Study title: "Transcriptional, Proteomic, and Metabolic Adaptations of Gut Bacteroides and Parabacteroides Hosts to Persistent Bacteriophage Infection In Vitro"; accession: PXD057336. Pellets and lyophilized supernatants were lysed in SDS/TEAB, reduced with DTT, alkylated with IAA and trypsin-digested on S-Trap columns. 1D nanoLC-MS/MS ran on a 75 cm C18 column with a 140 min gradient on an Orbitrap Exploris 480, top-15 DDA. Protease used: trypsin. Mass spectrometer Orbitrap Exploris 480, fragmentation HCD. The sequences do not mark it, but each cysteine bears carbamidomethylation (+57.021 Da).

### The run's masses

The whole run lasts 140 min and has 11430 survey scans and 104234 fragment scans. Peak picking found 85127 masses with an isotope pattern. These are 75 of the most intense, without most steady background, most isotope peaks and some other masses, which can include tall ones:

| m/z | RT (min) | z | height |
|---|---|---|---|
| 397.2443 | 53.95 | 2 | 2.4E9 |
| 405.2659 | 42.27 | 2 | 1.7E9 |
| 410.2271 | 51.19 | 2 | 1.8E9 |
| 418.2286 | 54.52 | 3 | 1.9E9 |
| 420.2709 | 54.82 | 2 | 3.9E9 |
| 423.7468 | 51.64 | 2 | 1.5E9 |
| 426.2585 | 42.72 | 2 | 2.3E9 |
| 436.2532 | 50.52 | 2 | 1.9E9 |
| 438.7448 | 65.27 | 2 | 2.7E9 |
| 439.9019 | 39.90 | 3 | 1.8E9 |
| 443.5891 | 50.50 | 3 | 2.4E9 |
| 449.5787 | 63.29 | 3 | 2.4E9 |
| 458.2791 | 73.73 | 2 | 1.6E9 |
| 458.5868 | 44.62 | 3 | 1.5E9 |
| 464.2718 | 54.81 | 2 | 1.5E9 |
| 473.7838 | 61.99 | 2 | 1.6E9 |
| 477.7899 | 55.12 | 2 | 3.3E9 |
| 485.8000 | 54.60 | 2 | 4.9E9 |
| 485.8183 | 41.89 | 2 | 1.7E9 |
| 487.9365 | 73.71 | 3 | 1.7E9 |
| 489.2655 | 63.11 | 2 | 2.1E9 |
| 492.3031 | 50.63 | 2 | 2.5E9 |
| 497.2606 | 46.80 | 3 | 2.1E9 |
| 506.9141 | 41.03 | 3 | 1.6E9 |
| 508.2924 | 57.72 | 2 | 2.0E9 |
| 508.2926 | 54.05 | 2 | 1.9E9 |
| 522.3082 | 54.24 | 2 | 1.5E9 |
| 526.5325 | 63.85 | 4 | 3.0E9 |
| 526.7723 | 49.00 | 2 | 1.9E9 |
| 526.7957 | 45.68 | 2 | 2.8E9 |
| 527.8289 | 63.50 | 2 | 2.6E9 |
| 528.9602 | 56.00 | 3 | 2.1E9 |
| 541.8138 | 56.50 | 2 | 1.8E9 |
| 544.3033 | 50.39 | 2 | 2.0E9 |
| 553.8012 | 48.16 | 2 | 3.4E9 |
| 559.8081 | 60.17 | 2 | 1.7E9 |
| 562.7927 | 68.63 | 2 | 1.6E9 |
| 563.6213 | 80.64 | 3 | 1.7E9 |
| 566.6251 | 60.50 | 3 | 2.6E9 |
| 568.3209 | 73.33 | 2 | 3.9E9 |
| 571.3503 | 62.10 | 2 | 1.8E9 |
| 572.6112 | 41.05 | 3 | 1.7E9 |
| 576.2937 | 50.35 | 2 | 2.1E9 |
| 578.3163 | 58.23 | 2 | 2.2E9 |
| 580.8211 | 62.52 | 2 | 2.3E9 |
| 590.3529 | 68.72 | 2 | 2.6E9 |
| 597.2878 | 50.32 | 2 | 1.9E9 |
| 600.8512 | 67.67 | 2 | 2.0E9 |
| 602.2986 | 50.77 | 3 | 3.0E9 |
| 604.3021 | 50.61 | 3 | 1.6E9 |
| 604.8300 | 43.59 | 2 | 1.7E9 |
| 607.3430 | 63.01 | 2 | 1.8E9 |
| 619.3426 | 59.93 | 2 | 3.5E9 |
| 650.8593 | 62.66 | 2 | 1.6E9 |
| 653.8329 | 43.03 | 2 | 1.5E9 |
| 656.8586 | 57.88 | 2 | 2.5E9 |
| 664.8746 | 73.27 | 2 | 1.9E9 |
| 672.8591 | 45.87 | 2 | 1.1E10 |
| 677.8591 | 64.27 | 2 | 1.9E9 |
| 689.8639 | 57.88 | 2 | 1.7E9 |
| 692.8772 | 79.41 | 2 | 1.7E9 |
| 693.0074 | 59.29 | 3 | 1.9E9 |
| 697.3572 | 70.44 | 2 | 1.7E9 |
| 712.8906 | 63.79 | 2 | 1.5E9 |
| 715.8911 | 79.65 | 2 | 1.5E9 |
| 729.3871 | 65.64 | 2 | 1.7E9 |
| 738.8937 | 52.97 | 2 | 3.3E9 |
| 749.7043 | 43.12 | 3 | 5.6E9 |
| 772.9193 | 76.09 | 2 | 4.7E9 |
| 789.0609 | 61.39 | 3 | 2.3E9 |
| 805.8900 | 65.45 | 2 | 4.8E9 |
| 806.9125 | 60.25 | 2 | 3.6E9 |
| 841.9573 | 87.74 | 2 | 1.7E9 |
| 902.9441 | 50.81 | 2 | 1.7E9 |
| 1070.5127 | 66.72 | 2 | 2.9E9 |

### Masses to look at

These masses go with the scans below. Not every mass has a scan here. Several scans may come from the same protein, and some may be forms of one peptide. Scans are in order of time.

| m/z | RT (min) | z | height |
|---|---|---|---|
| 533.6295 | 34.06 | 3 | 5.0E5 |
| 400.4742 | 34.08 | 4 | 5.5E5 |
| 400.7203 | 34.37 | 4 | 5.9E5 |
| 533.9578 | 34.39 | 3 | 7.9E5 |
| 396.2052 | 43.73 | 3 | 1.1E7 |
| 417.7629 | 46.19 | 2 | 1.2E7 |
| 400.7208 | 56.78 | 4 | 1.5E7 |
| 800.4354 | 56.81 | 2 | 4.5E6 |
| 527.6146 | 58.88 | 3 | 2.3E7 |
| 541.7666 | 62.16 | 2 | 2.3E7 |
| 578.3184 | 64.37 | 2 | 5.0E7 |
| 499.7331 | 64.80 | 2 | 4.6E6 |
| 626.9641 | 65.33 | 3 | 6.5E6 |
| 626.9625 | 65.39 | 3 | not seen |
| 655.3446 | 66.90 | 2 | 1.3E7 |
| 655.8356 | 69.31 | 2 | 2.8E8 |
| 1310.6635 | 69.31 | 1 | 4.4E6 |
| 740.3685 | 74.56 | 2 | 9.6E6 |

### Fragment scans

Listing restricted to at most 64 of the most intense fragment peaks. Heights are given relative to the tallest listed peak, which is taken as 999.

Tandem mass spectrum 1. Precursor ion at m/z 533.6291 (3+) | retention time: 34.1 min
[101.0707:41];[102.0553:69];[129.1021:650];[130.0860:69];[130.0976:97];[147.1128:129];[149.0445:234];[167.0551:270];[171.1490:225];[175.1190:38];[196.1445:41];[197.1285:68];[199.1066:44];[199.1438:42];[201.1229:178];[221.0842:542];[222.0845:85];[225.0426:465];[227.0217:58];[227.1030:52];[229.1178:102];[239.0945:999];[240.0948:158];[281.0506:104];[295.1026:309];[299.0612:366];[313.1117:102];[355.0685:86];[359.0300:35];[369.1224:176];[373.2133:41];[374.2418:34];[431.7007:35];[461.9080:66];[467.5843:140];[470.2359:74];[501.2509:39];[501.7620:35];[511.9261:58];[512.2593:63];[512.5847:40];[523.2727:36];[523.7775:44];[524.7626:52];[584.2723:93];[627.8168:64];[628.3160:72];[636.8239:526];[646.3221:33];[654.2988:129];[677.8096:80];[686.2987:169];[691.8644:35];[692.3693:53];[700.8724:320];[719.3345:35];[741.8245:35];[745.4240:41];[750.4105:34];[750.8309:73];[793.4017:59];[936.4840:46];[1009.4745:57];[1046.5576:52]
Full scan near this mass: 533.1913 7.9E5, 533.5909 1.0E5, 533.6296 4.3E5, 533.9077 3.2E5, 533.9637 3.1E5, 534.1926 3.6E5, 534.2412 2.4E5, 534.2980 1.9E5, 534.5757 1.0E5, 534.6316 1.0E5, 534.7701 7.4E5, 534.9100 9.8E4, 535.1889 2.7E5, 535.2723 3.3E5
Ion assignments: 147.1128 is y_1 +K, 374.2418 is y_4 +AGV, 745.4240 is y_7 +NKE, 373.2133 is y_7++, 1046.5576 is y_10 +TAE, 523.7775 is y_10++, 636.8239 is y_12++ +PE, 700.8724 is y_13++ +K, 467.5843 is y_13+++, 750.4105 is y_14++ +V, 199.1438 is b_2 +VV, 129.1021 is y_1-H2O, 130.0860 is y_1-NH3, 627.8168 is y_12-H2O++, 628.3160 is y_12-NH3++, 691.8644 is y_13-H2O++, 171.1490 is a_2, 102.0553 is immonium E, 692.3693 is y_13-H2O++ M+1
Peptide: VVKPETAENKEAGVK (confidence 0.99)
From: Ribosome-associated translation inhibitor RaiA (raiA, A0A3E4L2F3, Bacteroides intestinalis)

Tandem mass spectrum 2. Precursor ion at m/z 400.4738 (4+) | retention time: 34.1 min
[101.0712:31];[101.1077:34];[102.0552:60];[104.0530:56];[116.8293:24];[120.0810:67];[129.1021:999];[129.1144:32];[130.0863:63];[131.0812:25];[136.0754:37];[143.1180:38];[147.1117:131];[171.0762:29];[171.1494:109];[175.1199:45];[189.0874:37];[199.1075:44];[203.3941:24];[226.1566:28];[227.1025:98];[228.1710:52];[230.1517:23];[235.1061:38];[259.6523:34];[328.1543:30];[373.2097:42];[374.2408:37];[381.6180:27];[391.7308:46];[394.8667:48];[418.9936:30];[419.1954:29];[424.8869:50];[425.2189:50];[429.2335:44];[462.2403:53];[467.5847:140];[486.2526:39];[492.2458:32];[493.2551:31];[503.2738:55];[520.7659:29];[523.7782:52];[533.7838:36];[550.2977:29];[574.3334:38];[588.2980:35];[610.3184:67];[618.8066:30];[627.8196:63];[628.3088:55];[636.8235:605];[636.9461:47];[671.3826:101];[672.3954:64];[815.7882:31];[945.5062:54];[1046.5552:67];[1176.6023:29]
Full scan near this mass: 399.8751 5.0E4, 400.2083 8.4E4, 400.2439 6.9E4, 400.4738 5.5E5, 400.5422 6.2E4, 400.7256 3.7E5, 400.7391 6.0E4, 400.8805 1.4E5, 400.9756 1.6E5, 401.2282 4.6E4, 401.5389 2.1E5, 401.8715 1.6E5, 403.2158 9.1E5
The same neutral mass as scan 1, in a different charge state and at about the same time. The peaks in common include that scan's y_1, y_4, y_7++, y_10, y_10++, y_12++ and y_13+++.
Ion assignments: 147.1117 is y_1 +K, 374.2408 is y_4 +AGV, 503.2738 is y_5 +E, 373.2097 is y_7++ +NK, 945.5062 is y_9 +AE, 1046.5552 is y_10 +T, 523.7782 is y_10++, 588.2980 is y_11++ +E, 636.8235 is y_12++ +P, 424.8869 is y_12+++, 467.5847 is y_13+++ +K, 129.1021 is y_1-H2O, 130.0863 is y_1-NH3, 228.1710 is y_2-H2O, 486.2526 is y_5-NH3, 627.8196 is y_12-H2O++, 628.3088 is y_12-NH3++, 171.1494 is a_2, 101.1077 is immonium K, 102.0552 is immonium E, 425.2189 is y_12+++ M+1
Peptide: VVKPETAENKEAGVK (confidence 0.99)
From: Ribosome-associated translation inhibitor RaiA (raiA, A0A3E4L2F3, Bacteroides intestinalis)

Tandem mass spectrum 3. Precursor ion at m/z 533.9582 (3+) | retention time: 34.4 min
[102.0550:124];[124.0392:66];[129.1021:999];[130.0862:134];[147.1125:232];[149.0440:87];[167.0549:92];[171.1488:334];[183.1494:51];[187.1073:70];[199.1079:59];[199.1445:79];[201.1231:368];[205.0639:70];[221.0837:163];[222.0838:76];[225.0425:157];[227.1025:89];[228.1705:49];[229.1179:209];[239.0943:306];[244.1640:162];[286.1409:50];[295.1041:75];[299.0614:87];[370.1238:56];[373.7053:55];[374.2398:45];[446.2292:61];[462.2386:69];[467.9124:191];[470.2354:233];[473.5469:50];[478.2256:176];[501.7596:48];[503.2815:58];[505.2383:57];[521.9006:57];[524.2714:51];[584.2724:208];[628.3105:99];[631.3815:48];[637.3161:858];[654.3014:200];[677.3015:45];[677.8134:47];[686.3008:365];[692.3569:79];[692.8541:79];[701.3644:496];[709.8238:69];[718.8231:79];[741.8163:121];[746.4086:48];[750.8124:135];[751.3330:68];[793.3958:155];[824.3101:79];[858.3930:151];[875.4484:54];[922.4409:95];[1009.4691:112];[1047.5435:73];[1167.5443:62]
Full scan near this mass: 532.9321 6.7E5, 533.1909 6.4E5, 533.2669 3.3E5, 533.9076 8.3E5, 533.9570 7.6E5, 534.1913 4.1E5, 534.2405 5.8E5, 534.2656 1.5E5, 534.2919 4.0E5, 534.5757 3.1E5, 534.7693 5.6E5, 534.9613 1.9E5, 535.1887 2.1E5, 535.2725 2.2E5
Relative to scan 2, this peptide measures about 0.99 Da heavier. The peaks in common include scan 2's y_1, y_4 and y_5. Moved by the same mass, divided by the ion's charge: scan 2's y_7++ to 373.7053, y_10 to 1047.5435, y_10++ to 524.2714, y_12++ to 637.3161, y_13+++ to 467.9124.
Ion assignments: 147.1125 is y_1 +K, 374.2398 is y_4 +AGV, 503.2815 is y_5 +E, 631.3815 is y_6 +K, 746.4086 is y_7 +N[Deamidated], 373.7053 is y_7++, 875.4484 is y_8 +E, 1047.5435 is y_10 +TA, 524.2714 is y_10++, 637.3161 is y_12++ +PE, 701.3644 is y_13++ +K, 467.9124 is y_13+++, 199.1445 is b_2 +VV, 129.1021 is y_1-H2O, 130.0862 is y_1-NH3, 228.1705 is y_2-H2O, 628.3105 is y_12-H2O++, 692.3569 is y_13-H2O++, 692.8541 is y_13-NH3++, 171.1488 is a_2, 102.0550 is immonium E
Peptide: VVKPETAEN[Deamidated]KEAGVK (confidence 0.99)
From: Ribosome-associated translation inhibitor RaiA (raiA, A0A3E4L2F3, Bacteroides intestinalis)

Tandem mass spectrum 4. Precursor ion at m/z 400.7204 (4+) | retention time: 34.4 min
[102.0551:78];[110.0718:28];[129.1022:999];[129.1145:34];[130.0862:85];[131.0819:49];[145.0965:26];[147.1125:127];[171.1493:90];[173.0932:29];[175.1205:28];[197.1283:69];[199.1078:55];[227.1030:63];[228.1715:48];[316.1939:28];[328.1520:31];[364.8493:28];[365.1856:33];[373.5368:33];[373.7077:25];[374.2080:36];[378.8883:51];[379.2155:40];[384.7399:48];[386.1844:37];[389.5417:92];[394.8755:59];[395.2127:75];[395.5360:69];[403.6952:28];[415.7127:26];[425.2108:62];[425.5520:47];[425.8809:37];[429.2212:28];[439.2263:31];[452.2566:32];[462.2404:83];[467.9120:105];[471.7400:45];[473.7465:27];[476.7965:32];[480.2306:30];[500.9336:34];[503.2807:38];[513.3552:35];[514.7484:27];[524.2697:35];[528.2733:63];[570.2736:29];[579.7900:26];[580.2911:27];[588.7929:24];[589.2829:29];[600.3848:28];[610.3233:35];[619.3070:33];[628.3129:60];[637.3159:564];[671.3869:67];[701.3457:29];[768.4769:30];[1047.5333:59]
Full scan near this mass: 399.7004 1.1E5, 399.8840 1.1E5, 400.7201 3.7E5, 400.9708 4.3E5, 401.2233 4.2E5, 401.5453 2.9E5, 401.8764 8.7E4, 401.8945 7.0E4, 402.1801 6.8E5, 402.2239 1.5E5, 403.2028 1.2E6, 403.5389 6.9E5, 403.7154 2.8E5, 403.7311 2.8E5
The same neutral mass as scan 3, at another charge and at about the same time. The peaks in common include that scan's y_1, y_5, y_7++, y_10, y_10++, y_12++ and y_13+++.
Ion assignments: 147.1125 is y_1 +K, 503.2807 is y_5, 316.1939 is y_6++ +K, 373.7077 is y_7++ +N[Deamidated], 473.7465 is y_9++ +AE, 1047.5333 is y_10 +T, 524.2697 is y_10++, 588.7929 is y_11++ +E, 637.3159 is y_12++ +P, 425.2108 is y_12+++, 467.9120 is y_13+++ +K, 500.9336 is y_14+++ +V, 129.1022 is y_1-H2O, 130.0862 is y_1-NH3, 228.1715 is y_2-H2O, 429.2212 is y_8-H2O++, 579.7900 is y_11-H2O++, 628.3129 is y_12-H2O++, 171.1493 is a_2, 328.1520 is int PET, 102.0551 is immonium E, 580.2911 is y_11-H2O++ M+1
Peptide: VVKPETAEN[Deamidated]KEAGVK (confidence 0.98)
From: Ribosome-associated translation inhibitor RaiA (raiA, A0A3E4L2F3, Bacteroides intestinalis)

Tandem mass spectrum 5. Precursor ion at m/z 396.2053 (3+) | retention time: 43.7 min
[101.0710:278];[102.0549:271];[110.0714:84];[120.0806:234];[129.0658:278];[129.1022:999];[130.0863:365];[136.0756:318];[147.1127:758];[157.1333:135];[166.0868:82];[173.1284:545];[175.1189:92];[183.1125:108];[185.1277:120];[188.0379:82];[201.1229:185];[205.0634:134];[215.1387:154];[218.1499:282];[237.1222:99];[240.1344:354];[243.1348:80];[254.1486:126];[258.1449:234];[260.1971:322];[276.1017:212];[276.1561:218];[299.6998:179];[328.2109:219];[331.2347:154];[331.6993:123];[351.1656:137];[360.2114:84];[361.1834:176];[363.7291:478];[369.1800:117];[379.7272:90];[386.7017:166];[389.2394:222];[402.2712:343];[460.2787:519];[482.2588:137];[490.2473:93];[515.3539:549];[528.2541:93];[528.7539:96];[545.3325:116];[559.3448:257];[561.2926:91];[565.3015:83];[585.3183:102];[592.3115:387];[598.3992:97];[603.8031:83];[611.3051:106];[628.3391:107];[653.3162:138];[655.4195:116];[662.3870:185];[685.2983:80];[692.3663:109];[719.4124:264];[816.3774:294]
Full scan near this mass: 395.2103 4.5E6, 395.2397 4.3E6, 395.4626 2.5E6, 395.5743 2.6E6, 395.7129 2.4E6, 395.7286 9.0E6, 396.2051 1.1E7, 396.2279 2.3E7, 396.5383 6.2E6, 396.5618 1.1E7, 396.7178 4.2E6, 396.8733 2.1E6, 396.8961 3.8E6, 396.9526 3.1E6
Ion assignments: 147.1127 is y_1 +K, 260.1971 is y_2 +I, 490.2473 is y_4 +DD, 653.3162 is y_5 +Y, 816.3774 is y_6 +Y, 243.1348 is b_2 +LE, 129.1022 is y_1-H2O, 130.0863 is y_1-NH3, 528.2541 is y_8-H2O++, 528.7539 is y_8-NH3++, 215.1387 is a_2, 102.0549 is immonium E, 136.0756 is immonium Y
Peptide: LEKYYDDIK (confidence 0.99)
From: Ribosome-associated translation inhibitor RaiA (raiA, A0A3E4L2F3, Bacteroides intestinalis)

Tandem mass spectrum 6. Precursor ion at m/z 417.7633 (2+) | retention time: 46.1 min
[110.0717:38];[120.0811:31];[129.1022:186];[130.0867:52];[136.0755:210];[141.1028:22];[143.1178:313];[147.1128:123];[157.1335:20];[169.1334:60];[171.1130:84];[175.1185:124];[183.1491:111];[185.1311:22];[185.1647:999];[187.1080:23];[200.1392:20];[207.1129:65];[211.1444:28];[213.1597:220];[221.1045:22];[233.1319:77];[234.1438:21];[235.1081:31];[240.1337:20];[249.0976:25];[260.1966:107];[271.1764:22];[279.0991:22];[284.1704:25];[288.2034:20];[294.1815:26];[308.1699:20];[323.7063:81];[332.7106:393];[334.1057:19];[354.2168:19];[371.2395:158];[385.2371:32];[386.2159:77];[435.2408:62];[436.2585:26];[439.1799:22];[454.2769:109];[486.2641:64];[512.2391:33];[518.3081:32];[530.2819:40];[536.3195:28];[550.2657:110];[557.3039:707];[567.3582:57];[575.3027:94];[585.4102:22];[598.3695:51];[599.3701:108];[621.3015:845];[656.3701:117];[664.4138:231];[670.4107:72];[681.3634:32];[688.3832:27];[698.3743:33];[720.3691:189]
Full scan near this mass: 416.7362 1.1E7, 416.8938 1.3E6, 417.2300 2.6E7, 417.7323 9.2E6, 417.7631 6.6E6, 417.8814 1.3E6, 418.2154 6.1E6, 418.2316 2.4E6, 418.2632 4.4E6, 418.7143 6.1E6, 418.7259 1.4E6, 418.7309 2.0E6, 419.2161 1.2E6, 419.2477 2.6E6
Ion assignments: 147.1128 is y_1 +K, 284.1704 is y_2 +H, 454.2769 is y_4 +GL, 567.3582 is y_5 +I, 664.4138 is y_6 +P, 332.7106 is y_6++, 171.1130 is b_2 +GI, 129.1022 is y_1-H2O, 130.0867 is y_1-NH3, 143.1178 is a_2, 308.1699 is int GLH, 518.3081 is int PIGLH, 110.0717 is immonium H
Peptide: GIPIGLHK (confidence 0.98)
From: Flavodoxin family protein (DWZ95_13990, A0A415N737, Bacteroides intestinalis)
Probable co-eluting peptide: LVADM[Oxidation]IR, 2+, precursor 417.23. Ions: 175.1185 is y_1, 213.1597 is b_2, 288.2034 is y_2, 435.2408 is y_3, 550.2657 is y_4, 621.3015 is y_5, 720.3691 is y_6

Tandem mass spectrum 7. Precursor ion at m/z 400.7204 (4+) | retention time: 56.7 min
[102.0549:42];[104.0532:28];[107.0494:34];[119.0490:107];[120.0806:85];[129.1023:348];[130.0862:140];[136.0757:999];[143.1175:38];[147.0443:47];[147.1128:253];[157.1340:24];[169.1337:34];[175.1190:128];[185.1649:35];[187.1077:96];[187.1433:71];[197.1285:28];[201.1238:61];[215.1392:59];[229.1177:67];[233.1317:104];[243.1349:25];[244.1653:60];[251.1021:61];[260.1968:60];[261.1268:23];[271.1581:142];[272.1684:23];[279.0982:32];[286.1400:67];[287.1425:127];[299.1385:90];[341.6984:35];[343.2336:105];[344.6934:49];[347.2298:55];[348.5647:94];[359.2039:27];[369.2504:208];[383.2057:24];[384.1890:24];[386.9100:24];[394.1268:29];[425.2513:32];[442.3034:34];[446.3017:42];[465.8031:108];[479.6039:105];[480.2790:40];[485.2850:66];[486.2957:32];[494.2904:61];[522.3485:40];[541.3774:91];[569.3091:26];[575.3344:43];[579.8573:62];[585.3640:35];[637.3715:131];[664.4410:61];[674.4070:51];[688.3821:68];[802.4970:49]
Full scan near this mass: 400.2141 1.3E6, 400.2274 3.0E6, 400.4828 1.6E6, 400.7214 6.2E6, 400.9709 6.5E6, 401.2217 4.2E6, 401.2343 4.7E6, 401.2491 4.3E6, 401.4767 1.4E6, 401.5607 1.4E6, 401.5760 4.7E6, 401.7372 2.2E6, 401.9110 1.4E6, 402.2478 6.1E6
Ion assignments: 147.1128 is y_1 +K, 260.1968 is y_2 +L, 347.2298 is y_3 +S, 446.3017 is y_4 +V, 575.3344 is y_5 +E, 674.4070 is y_6 +V, 802.4970 is y_7 +K, 465.8031 is y_8++ +K, 522.3485 is y_9++ +I, 348.5647 is y_9+++, 579.8573 is y_10++ +D, 386.9100 is y_10+++, 637.3715 is y_11++ +D, 425.2513 is y_11+++, 479.6039 is y_12+++ +Y, 129.1023 is y_1-H2O, 130.0862 is y_1-NH3, 215.1392 is y_4-NH3++, 299.1385 is a_2, 187.1077 is int VS, 201.1238 is int SL, 229.1177 is int DI, 251.1021 is int YD-CO, 279.0982 is int YD, 394.1268 is int YDD, 102.0549 is immonium E, 136.0757 is immonium Y
Peptide: YYDDIKKVEVSLK (confidence 0.99)
From: Ribosome-associated translation inhibitor RaiA (raiA, A0A3E4L2F3, Bacteroides intestinalis)

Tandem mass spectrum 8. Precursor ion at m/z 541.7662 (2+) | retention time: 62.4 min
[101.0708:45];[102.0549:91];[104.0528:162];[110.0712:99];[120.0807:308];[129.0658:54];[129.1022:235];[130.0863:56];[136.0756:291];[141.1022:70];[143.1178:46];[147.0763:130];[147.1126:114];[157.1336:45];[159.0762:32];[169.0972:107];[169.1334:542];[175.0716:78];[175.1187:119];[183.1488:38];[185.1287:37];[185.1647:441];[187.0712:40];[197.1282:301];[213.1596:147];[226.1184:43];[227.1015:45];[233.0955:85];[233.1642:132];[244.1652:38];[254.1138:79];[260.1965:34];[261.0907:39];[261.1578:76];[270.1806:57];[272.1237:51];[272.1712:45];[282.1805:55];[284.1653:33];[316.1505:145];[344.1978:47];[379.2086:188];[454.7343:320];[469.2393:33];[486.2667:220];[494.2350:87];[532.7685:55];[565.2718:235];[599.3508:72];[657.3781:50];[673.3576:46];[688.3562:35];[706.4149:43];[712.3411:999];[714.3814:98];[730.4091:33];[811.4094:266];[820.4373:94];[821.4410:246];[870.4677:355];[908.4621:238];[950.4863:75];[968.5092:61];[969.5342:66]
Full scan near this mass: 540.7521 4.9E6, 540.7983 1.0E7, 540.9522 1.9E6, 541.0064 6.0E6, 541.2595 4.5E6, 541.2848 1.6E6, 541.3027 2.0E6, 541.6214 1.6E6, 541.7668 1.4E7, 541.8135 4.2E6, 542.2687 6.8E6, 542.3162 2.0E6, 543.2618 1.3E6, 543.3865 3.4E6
Ion assignments: 175.1187 is y_1 +R, 379.2086 is y_3 +GF, 494.2350 is y_4 +D, 565.2718 is y_5 +A, 712.3411 is y_6 +F, 811.4094 is y_7 +V, 908.4621 is y_8 +P, 454.7343 is y_8++, 175.0716 is b_2 +SS, 272.1237 is b_3 +P, 254.1138 is b_3-H2O, 147.0763 is a_2, 344.1978 is int PVF, 120.0807 is immonium F
Peptide: SSPVFADGFR (confidence 0.99)
From: Mce related protein (BILFYP9_02752, A0A6N2VNZ3, Bacteroides intestinalis)
Probable co-eluting peptide: IVGVDLPQNK, 2+, precursor 541.81. Ions: 147.1126 is y_1, 213.1596 is b_2, 261.1578 is y_2, 270.1806 is b_3, 486.2667 is y_4, 599.3508 is y_5, 714.3814 is y_6, 870.4677 is y_8, 969.5342 is y_9

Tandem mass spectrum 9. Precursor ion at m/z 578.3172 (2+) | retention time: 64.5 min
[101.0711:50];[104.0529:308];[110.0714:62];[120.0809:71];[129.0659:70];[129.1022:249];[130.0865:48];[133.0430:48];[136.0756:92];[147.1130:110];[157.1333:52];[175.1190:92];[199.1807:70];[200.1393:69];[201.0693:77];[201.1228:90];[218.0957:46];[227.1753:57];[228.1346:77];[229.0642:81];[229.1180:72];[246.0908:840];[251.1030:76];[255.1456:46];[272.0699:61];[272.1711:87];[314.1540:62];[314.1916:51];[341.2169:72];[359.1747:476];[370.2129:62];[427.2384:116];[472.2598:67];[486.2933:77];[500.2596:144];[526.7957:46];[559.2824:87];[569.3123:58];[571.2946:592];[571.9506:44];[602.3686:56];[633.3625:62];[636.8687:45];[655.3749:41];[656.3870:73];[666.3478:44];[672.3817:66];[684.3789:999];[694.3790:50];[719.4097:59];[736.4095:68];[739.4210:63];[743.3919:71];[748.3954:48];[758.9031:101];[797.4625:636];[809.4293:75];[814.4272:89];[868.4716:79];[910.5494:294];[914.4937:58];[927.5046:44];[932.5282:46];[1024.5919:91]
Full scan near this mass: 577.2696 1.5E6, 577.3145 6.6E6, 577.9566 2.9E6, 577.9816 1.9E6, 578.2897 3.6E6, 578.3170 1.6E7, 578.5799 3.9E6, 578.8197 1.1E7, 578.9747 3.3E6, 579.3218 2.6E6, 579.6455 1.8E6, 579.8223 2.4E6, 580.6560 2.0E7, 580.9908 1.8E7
Ion assignments: 175.1190 is y_1 +R, 272.1711 is y_2 +P, 500.2596 is y_4 +NN, 571.2946 is y_5 +A, 684.3789 is y_6 +L, 797.4625 is y_7 +L, 910.5494 is y_8 +L, 1024.5919 is y_9 +N, 246.0908 is b_2 +MN, 359.1747 is b_3 +L, 472.2598 is b_4 +L, 255.1456 is y_2-NH3, 229.0642 is b_2-NH3, 218.0957 is a_2, 569.3123 is precursor-H2O++, 199.1807 is int LL-CO, 200.1393 is int NL-CO, 227.1753 is int LL, 228.1346 is int NL, 341.2169 is int NLL, 104.0529 is immonium M
Peptide: MNLLLANNPR (confidence 0.95)
From: Mce related protein (BILFYP9_02752, A0A6N2VNZ3, Bacteroides intestinalis)

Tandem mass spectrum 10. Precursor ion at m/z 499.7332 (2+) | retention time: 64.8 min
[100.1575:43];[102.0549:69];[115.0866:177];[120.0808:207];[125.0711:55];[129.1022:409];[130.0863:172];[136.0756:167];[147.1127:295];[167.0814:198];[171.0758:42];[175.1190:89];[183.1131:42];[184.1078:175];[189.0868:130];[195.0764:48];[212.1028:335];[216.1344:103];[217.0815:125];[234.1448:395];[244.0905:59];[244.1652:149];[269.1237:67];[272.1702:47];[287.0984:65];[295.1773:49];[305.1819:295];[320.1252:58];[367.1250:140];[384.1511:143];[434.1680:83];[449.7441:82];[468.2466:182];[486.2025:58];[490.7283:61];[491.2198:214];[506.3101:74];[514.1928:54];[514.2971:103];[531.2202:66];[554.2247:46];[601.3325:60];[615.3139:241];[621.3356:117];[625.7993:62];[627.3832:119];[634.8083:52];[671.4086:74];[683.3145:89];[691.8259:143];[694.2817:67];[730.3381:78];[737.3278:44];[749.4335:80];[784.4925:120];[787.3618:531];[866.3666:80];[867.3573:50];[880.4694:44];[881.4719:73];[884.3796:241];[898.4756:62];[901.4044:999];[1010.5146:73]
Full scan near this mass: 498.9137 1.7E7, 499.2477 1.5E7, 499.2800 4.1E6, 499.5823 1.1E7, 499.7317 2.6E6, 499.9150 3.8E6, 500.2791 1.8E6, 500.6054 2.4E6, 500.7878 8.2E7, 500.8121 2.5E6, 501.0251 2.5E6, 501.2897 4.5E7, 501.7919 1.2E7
Ion assignments: 147.1127 is y_1 +K, 234.1448 is y_2 +S, 305.1819 is y_3 +A, 468.2466 is y_4 +Y, 615.3139 is y_5 +F, 730.3381 is y_6 +D, 787.3618 is y_7 +G, 901.4044 is y_8 +N, 212.1028 is b_2 +PN, 269.1237 is b_3 +G, 384.1511 is b_4 +D, 531.2202 is b_5 +F, 694.2817 is b_6 +Y, 129.1022 is y_1-H2O, 130.0863 is y_1-NH3, 216.1344 is y_2-H2O, 884.3796 is y_8-NH3, 195.0764 is b_2-NH3, 367.1250 is b_4-NH3, 514.1928 is b_5-NH3, 184.1078 is a_2, 490.7283 is precursor-H2O++, 491.2198 is precursor-NH3++, 287.0984 is int NGD, 320.1252 is int GDF, 434.1680 is int NGDF, 120.0808 is immonium F, 136.0756 is immonium Y
Peptide: PNGDFYASK (confidence 0.99)
From: Ribosome-associated translation inhibitor RaiA (raiA, A0A3E4L2F3, Bacteroides intestinalis)

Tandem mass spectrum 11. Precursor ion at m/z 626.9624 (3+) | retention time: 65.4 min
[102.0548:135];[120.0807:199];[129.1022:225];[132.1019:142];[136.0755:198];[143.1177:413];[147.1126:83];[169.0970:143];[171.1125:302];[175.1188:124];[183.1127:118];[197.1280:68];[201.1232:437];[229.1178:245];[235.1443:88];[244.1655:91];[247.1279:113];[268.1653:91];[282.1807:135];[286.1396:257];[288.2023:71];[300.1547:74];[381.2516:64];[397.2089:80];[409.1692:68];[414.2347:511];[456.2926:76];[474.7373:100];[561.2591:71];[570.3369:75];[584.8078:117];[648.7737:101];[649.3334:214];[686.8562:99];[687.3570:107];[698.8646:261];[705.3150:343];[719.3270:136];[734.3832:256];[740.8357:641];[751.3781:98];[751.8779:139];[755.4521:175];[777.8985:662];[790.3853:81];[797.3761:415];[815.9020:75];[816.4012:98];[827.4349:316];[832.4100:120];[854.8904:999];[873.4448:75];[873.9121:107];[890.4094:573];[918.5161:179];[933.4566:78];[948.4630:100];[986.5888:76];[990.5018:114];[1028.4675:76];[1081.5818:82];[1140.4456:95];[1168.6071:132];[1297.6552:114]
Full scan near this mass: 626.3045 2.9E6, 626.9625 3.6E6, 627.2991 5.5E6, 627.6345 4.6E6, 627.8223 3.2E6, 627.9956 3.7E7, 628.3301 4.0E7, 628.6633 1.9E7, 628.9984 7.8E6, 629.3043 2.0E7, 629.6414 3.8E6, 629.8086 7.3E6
Ion assignments: 175.1188 is y_1 +R, 1140.4456 is y_9, 648.7737 is y_10++ +R, 705.3150 is y_11++ +I, 740.8357 is y_12++ +A, 797.3761 is y_13++ +L, 854.8904 is y_14++ +D, 890.4094 is y_15++ +A, 171.1125 is b_2 +VA, 286.1396 is b_3 +D, 143.1177 is a_2, 300.1547 is int ADL
Peptide: VADLAIRPCIGCMSCR (confidence 0.99)
From: Flavodoxin family protein (DWZ95_13990, A0A415N737, Bacteroides intestinalis)

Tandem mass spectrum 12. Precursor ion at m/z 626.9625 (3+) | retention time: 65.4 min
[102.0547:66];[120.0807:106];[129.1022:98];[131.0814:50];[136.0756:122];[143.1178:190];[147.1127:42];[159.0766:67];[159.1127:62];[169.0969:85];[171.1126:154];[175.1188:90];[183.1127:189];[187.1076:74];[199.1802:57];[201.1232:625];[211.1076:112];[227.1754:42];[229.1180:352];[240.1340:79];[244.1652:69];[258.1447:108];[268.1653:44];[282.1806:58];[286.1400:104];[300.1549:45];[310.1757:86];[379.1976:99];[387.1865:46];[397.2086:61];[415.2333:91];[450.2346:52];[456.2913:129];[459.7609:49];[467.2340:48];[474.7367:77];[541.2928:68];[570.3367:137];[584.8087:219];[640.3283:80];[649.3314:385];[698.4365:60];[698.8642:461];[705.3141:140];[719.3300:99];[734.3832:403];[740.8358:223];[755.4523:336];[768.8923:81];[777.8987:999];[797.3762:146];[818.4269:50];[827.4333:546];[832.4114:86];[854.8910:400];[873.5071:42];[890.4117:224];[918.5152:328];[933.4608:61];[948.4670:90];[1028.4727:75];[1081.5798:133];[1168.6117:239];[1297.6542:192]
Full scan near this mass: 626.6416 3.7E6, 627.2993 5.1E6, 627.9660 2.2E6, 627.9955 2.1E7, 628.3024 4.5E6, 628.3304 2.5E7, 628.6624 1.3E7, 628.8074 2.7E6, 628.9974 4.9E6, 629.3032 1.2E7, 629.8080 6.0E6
Same precursor as scan 11 and at about the same time. Shared peaks include scan 11's b_2, b_3, y_1, y_11++, y_12++, y_13++, y_14++ and y_15++.
Ion assignments: 175.1188 is y_1 +R, 705.3141 is y_11++, 740.8358 is y_12++ +A, 797.3762 is y_13++ +L, 854.8910 is y_14++ +D, 890.4117 is y_15++ +A, 171.1126 is b_2 +VA, 286.1400 is b_3 +D, 143.1178 is a_2, 258.1447 is a_3
Peptide: VADLAIRPCIGCMSCR (confidence 0.90)
From: Flavodoxin family protein (DWZ95_13990, A0A415N737, Bacteroides intestinalis)

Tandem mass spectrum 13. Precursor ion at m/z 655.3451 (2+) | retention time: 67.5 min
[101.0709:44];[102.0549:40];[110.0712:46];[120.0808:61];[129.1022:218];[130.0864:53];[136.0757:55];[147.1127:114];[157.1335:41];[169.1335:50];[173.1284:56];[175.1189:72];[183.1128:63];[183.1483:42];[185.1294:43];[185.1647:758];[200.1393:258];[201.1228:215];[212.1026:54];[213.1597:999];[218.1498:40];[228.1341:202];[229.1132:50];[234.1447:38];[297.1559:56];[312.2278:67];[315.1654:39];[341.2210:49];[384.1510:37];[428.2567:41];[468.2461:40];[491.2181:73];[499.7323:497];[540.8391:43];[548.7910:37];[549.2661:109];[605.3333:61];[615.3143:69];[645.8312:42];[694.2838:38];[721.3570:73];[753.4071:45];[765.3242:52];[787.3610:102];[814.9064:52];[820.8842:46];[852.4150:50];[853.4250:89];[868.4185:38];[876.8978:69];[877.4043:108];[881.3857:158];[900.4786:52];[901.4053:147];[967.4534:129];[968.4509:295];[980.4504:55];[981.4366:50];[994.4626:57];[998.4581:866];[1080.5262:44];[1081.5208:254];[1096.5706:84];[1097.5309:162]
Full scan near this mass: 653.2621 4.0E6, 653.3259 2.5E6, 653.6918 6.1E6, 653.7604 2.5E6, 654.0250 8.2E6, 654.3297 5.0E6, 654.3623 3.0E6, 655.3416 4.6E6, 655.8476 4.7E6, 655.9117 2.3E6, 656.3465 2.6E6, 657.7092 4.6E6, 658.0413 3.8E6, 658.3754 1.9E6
Relative to scan 10, this peptide measures about 311.22 Da heavier. Shared peaks include scan 10's y_1, y_2, y_4, y_5, y_7 and y_8.
Ion assignments: 147.1127 is y_1 +K, 234.1447 is y_2 +S, 468.2461 is y_4 +YA, 615.3143 is y_5 +F, 787.3610 is y_7 +GD, 901.4053 is y_8 +N, 998.4581 is y_9 +P, 499.7323 is y_9++, 1097.5309 is y_10 +V, 549.2661 is y_10++, 213.1597 is b_2 +VI, 312.2278 is b_3 +V, 129.1022 is y_1-H2O, 130.0864 is y_1-NH3, 980.4504 is y_9-H2O, 981.4366 is y_9-NH3, 491.2181 is y_9-NH3++, 185.1647 is a_2, 212.1026 is int PN, 384.1510 is int PNGD, 694.2838 is int PNGDFY, 120.0808 is immonium F, 136.0757 is immonium Y
Peptide: VIVPNGDFYASK (confidence 0.99)
From: Ribosome-associated translation inhibitor RaiA (raiA, A0A3E4L2F3, Bacteroides intestinalis)

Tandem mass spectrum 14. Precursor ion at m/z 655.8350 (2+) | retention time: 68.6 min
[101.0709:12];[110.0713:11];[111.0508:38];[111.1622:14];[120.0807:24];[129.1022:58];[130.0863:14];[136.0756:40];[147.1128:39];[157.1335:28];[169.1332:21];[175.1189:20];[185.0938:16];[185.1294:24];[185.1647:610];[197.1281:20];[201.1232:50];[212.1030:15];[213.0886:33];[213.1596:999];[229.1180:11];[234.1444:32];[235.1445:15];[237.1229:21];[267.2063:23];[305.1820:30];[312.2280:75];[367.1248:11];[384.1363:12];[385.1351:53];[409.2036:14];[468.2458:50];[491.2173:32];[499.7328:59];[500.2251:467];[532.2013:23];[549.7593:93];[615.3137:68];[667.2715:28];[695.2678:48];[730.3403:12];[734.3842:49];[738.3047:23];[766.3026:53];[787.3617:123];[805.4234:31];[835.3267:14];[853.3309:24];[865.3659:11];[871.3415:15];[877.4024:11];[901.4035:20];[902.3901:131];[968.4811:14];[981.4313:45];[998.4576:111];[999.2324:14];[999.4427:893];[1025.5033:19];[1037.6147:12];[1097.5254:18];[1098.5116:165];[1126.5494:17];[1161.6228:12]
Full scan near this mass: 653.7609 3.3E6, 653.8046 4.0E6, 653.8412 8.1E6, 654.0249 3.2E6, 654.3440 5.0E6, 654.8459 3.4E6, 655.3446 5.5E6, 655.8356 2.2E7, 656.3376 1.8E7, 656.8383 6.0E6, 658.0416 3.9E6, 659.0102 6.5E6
Against scan 13, the neutral mass is about 0.98 Da heavier. Shared peaks include scan 13's b_2, b_3, y_1, y_2, y_4, y_5 and y_7. Moved by the same mass, divided by the ion's charge: that scan's y_8 to 902.3901, y_9 to 999.4427, y_9++ to 500.2251, y_10 to 1098.5116, y_10++ to 549.7593.
Ion assignments: 147.1128 is y_1 +K, 234.1444 is y_2 +S, 305.1820 is y_3 +A, 468.2458 is y_4 +Y, 615.3137 is y_5 +F, 730.3403 is y_6 +D, 787.3617 is y_7 +G, 902.3901 is y_8 +N[Deamidated], 999.4427 is y_9 +P, 500.2251 is y_9++, 1098.5116 is y_10 +V, 549.7593 is y_10++, 213.1596 is b_2 +VI, 312.2280 is b_3 +V, 129.1022 is y_1-H2O, 130.0863 is y_1-NH3, 981.4313 is y_9-H2O, 491.2173 is y_9-H2O++, 185.1647 is a_2, 169.1332 is int VP-CO, 185.0938 is int PN[Deamidated]-CO, 197.1281 is int VP, 213.0886 is int PN[Deamidated], 385.1351 is int PN[Deamidated]GD, 532.2013 is int PN[Deamidated]GDF, 695.2678 is int PN[Deamidated]GDFY, 120.0807 is immonium F, 136.0756 is immonium Y
Peptide: VIVPN[Deamidated]GDFYASK (confidence 0.99)
From: Ribosome-associated translation inhibitor RaiA (raiA, A0A3E4L2F3, Bacteroides intestinalis)

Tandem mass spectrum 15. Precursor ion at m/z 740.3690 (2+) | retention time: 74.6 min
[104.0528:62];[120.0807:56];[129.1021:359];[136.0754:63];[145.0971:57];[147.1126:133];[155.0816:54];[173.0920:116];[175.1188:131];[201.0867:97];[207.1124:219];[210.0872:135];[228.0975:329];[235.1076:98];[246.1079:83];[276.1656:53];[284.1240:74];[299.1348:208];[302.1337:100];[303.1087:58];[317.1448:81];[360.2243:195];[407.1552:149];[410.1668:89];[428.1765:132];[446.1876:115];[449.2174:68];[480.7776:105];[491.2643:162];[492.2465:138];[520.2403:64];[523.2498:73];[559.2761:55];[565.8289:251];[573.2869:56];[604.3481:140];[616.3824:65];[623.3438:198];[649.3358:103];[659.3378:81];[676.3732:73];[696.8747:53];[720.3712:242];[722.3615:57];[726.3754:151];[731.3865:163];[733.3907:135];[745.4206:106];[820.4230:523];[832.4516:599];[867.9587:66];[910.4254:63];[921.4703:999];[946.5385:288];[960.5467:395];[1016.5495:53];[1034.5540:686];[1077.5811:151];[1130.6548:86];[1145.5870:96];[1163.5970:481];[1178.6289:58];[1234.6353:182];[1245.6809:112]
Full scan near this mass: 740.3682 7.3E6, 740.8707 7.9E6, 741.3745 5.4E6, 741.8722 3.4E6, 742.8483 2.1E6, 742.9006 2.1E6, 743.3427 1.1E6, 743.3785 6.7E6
Ion assignments: 147.1126 is y_1 +K, 360.2243 is y_4 +GGV, 491.2643 is y_5 +M, 604.3481 is y_6 +L, 733.3907 is y_7 +E, 820.4230 is y_8 +S, 921.4703 is y_9 +T, 1034.5540 is y_10 +L, 1163.5970 is y_11 +E, 1234.6353 is y_12 +A, 246.1079 is b_3 +GST, 317.1448 is b_4 +A, 446.1876 is b_5 +E, 559.2761 is b_6 +L, 129.1021 is y_1-H2O, 1016.5495 is y_10-H2O, 1145.5870 is y_11-H2O, 659.3378 is y_13-H2O++, 228.0975 is b_3-H2O, 299.1348 is b_4-H2O, 428.1765 is b_5-H2O, 145.0971 is int TA-CO, 155.0816 is int TA-H2O, 173.0920 is int TA, 201.0867 is int AE, 284.1240 is int TAE-H2O, 302.1337 is int TAE, 104.0528 is immonium M
Peptide: GSTAELTSELMGGVK (confidence 0.99)
From: Mce related protein (BILFYP9_02752, A0A6N2VNZ3, Bacteroides intestinalis)
Probable co-eluting peptide: MGNTMLLATVCAAK, 2+, precursor 740.86. Ions: 449.2174 is y_4, 649.3358 is y_6, 720.3712 is y_7, 946.5385 is y_9, 1077.5811 is y_10, 1178.6289 is y_11

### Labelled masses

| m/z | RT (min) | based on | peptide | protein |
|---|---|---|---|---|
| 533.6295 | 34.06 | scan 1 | VVKPETAENKEAGVK | raiA |
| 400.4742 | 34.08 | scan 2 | VVKPETAENKEAGVK | raiA |
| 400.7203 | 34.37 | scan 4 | VVKPETAEN[Deamidated]KEAGVK | raiA |
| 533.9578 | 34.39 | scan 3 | VVKPETAEN[Deamidated]KEAGVK | raiA |
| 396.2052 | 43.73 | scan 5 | LEKYYDDIK | raiA |
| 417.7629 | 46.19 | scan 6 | GIPIGLHK | Flavodoxin family protein (A0A415N737) |
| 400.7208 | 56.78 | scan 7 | YYDDIKKVEVSLK | raiA |
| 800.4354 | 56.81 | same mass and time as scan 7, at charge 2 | YYDDIKKVEVSLK | raiA |
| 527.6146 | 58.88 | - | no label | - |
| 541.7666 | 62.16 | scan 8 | SSPVFADGFR | Mce related protein (A0A6N2VNZ3) |
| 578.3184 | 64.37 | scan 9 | MNLLLANNPR | Mce related protein (A0A6N2VNZ3) |
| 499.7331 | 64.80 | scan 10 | PNGDFYASK | raiA |
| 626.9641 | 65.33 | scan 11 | VADLAIRPCIGCMSCR | Flavodoxin family protein (A0A415N737) |
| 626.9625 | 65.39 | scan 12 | VADLAIRPCIGCMSCR | Flavodoxin family protein (A0A415N737) |
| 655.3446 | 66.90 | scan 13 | VIVPNGDFYASK | raiA |
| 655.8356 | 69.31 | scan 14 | VIVPN[Deamidated]GDFYASK | raiA |
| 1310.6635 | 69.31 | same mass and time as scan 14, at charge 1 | VIVPN[Deamidated]GDFYASK | raiA |
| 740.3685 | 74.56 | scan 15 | GSTAELTSELMGGVK | Mce related protein (A0A6N2VNZ3) |

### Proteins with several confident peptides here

- Scans 1, 2, 3, 4, 5, 7, 10, 13 and 14: 5 peptides of Ribosome-associated translation inhibitor RaiA (raiA, A0A3E4L2F3, Bacteroides intestinalis). These scans cover residues 27-69 of its 99 residues.
- Scans 6, 11 and 12: 2 peptides of Flavodoxin family protein (DWZ95_13990, A0A415N737, Bacteroides intestinalis). These scans cover residues 39-54 and 112-119 of its 190 residues.
- Scans 8, 9 and 15: 3 peptides of Mce related protein (BILFYP9_02752, A0A6N2VNZ3, Bacteroides intestinalis). These scans cover residues 54-63 and 95-119 of its 298 residues.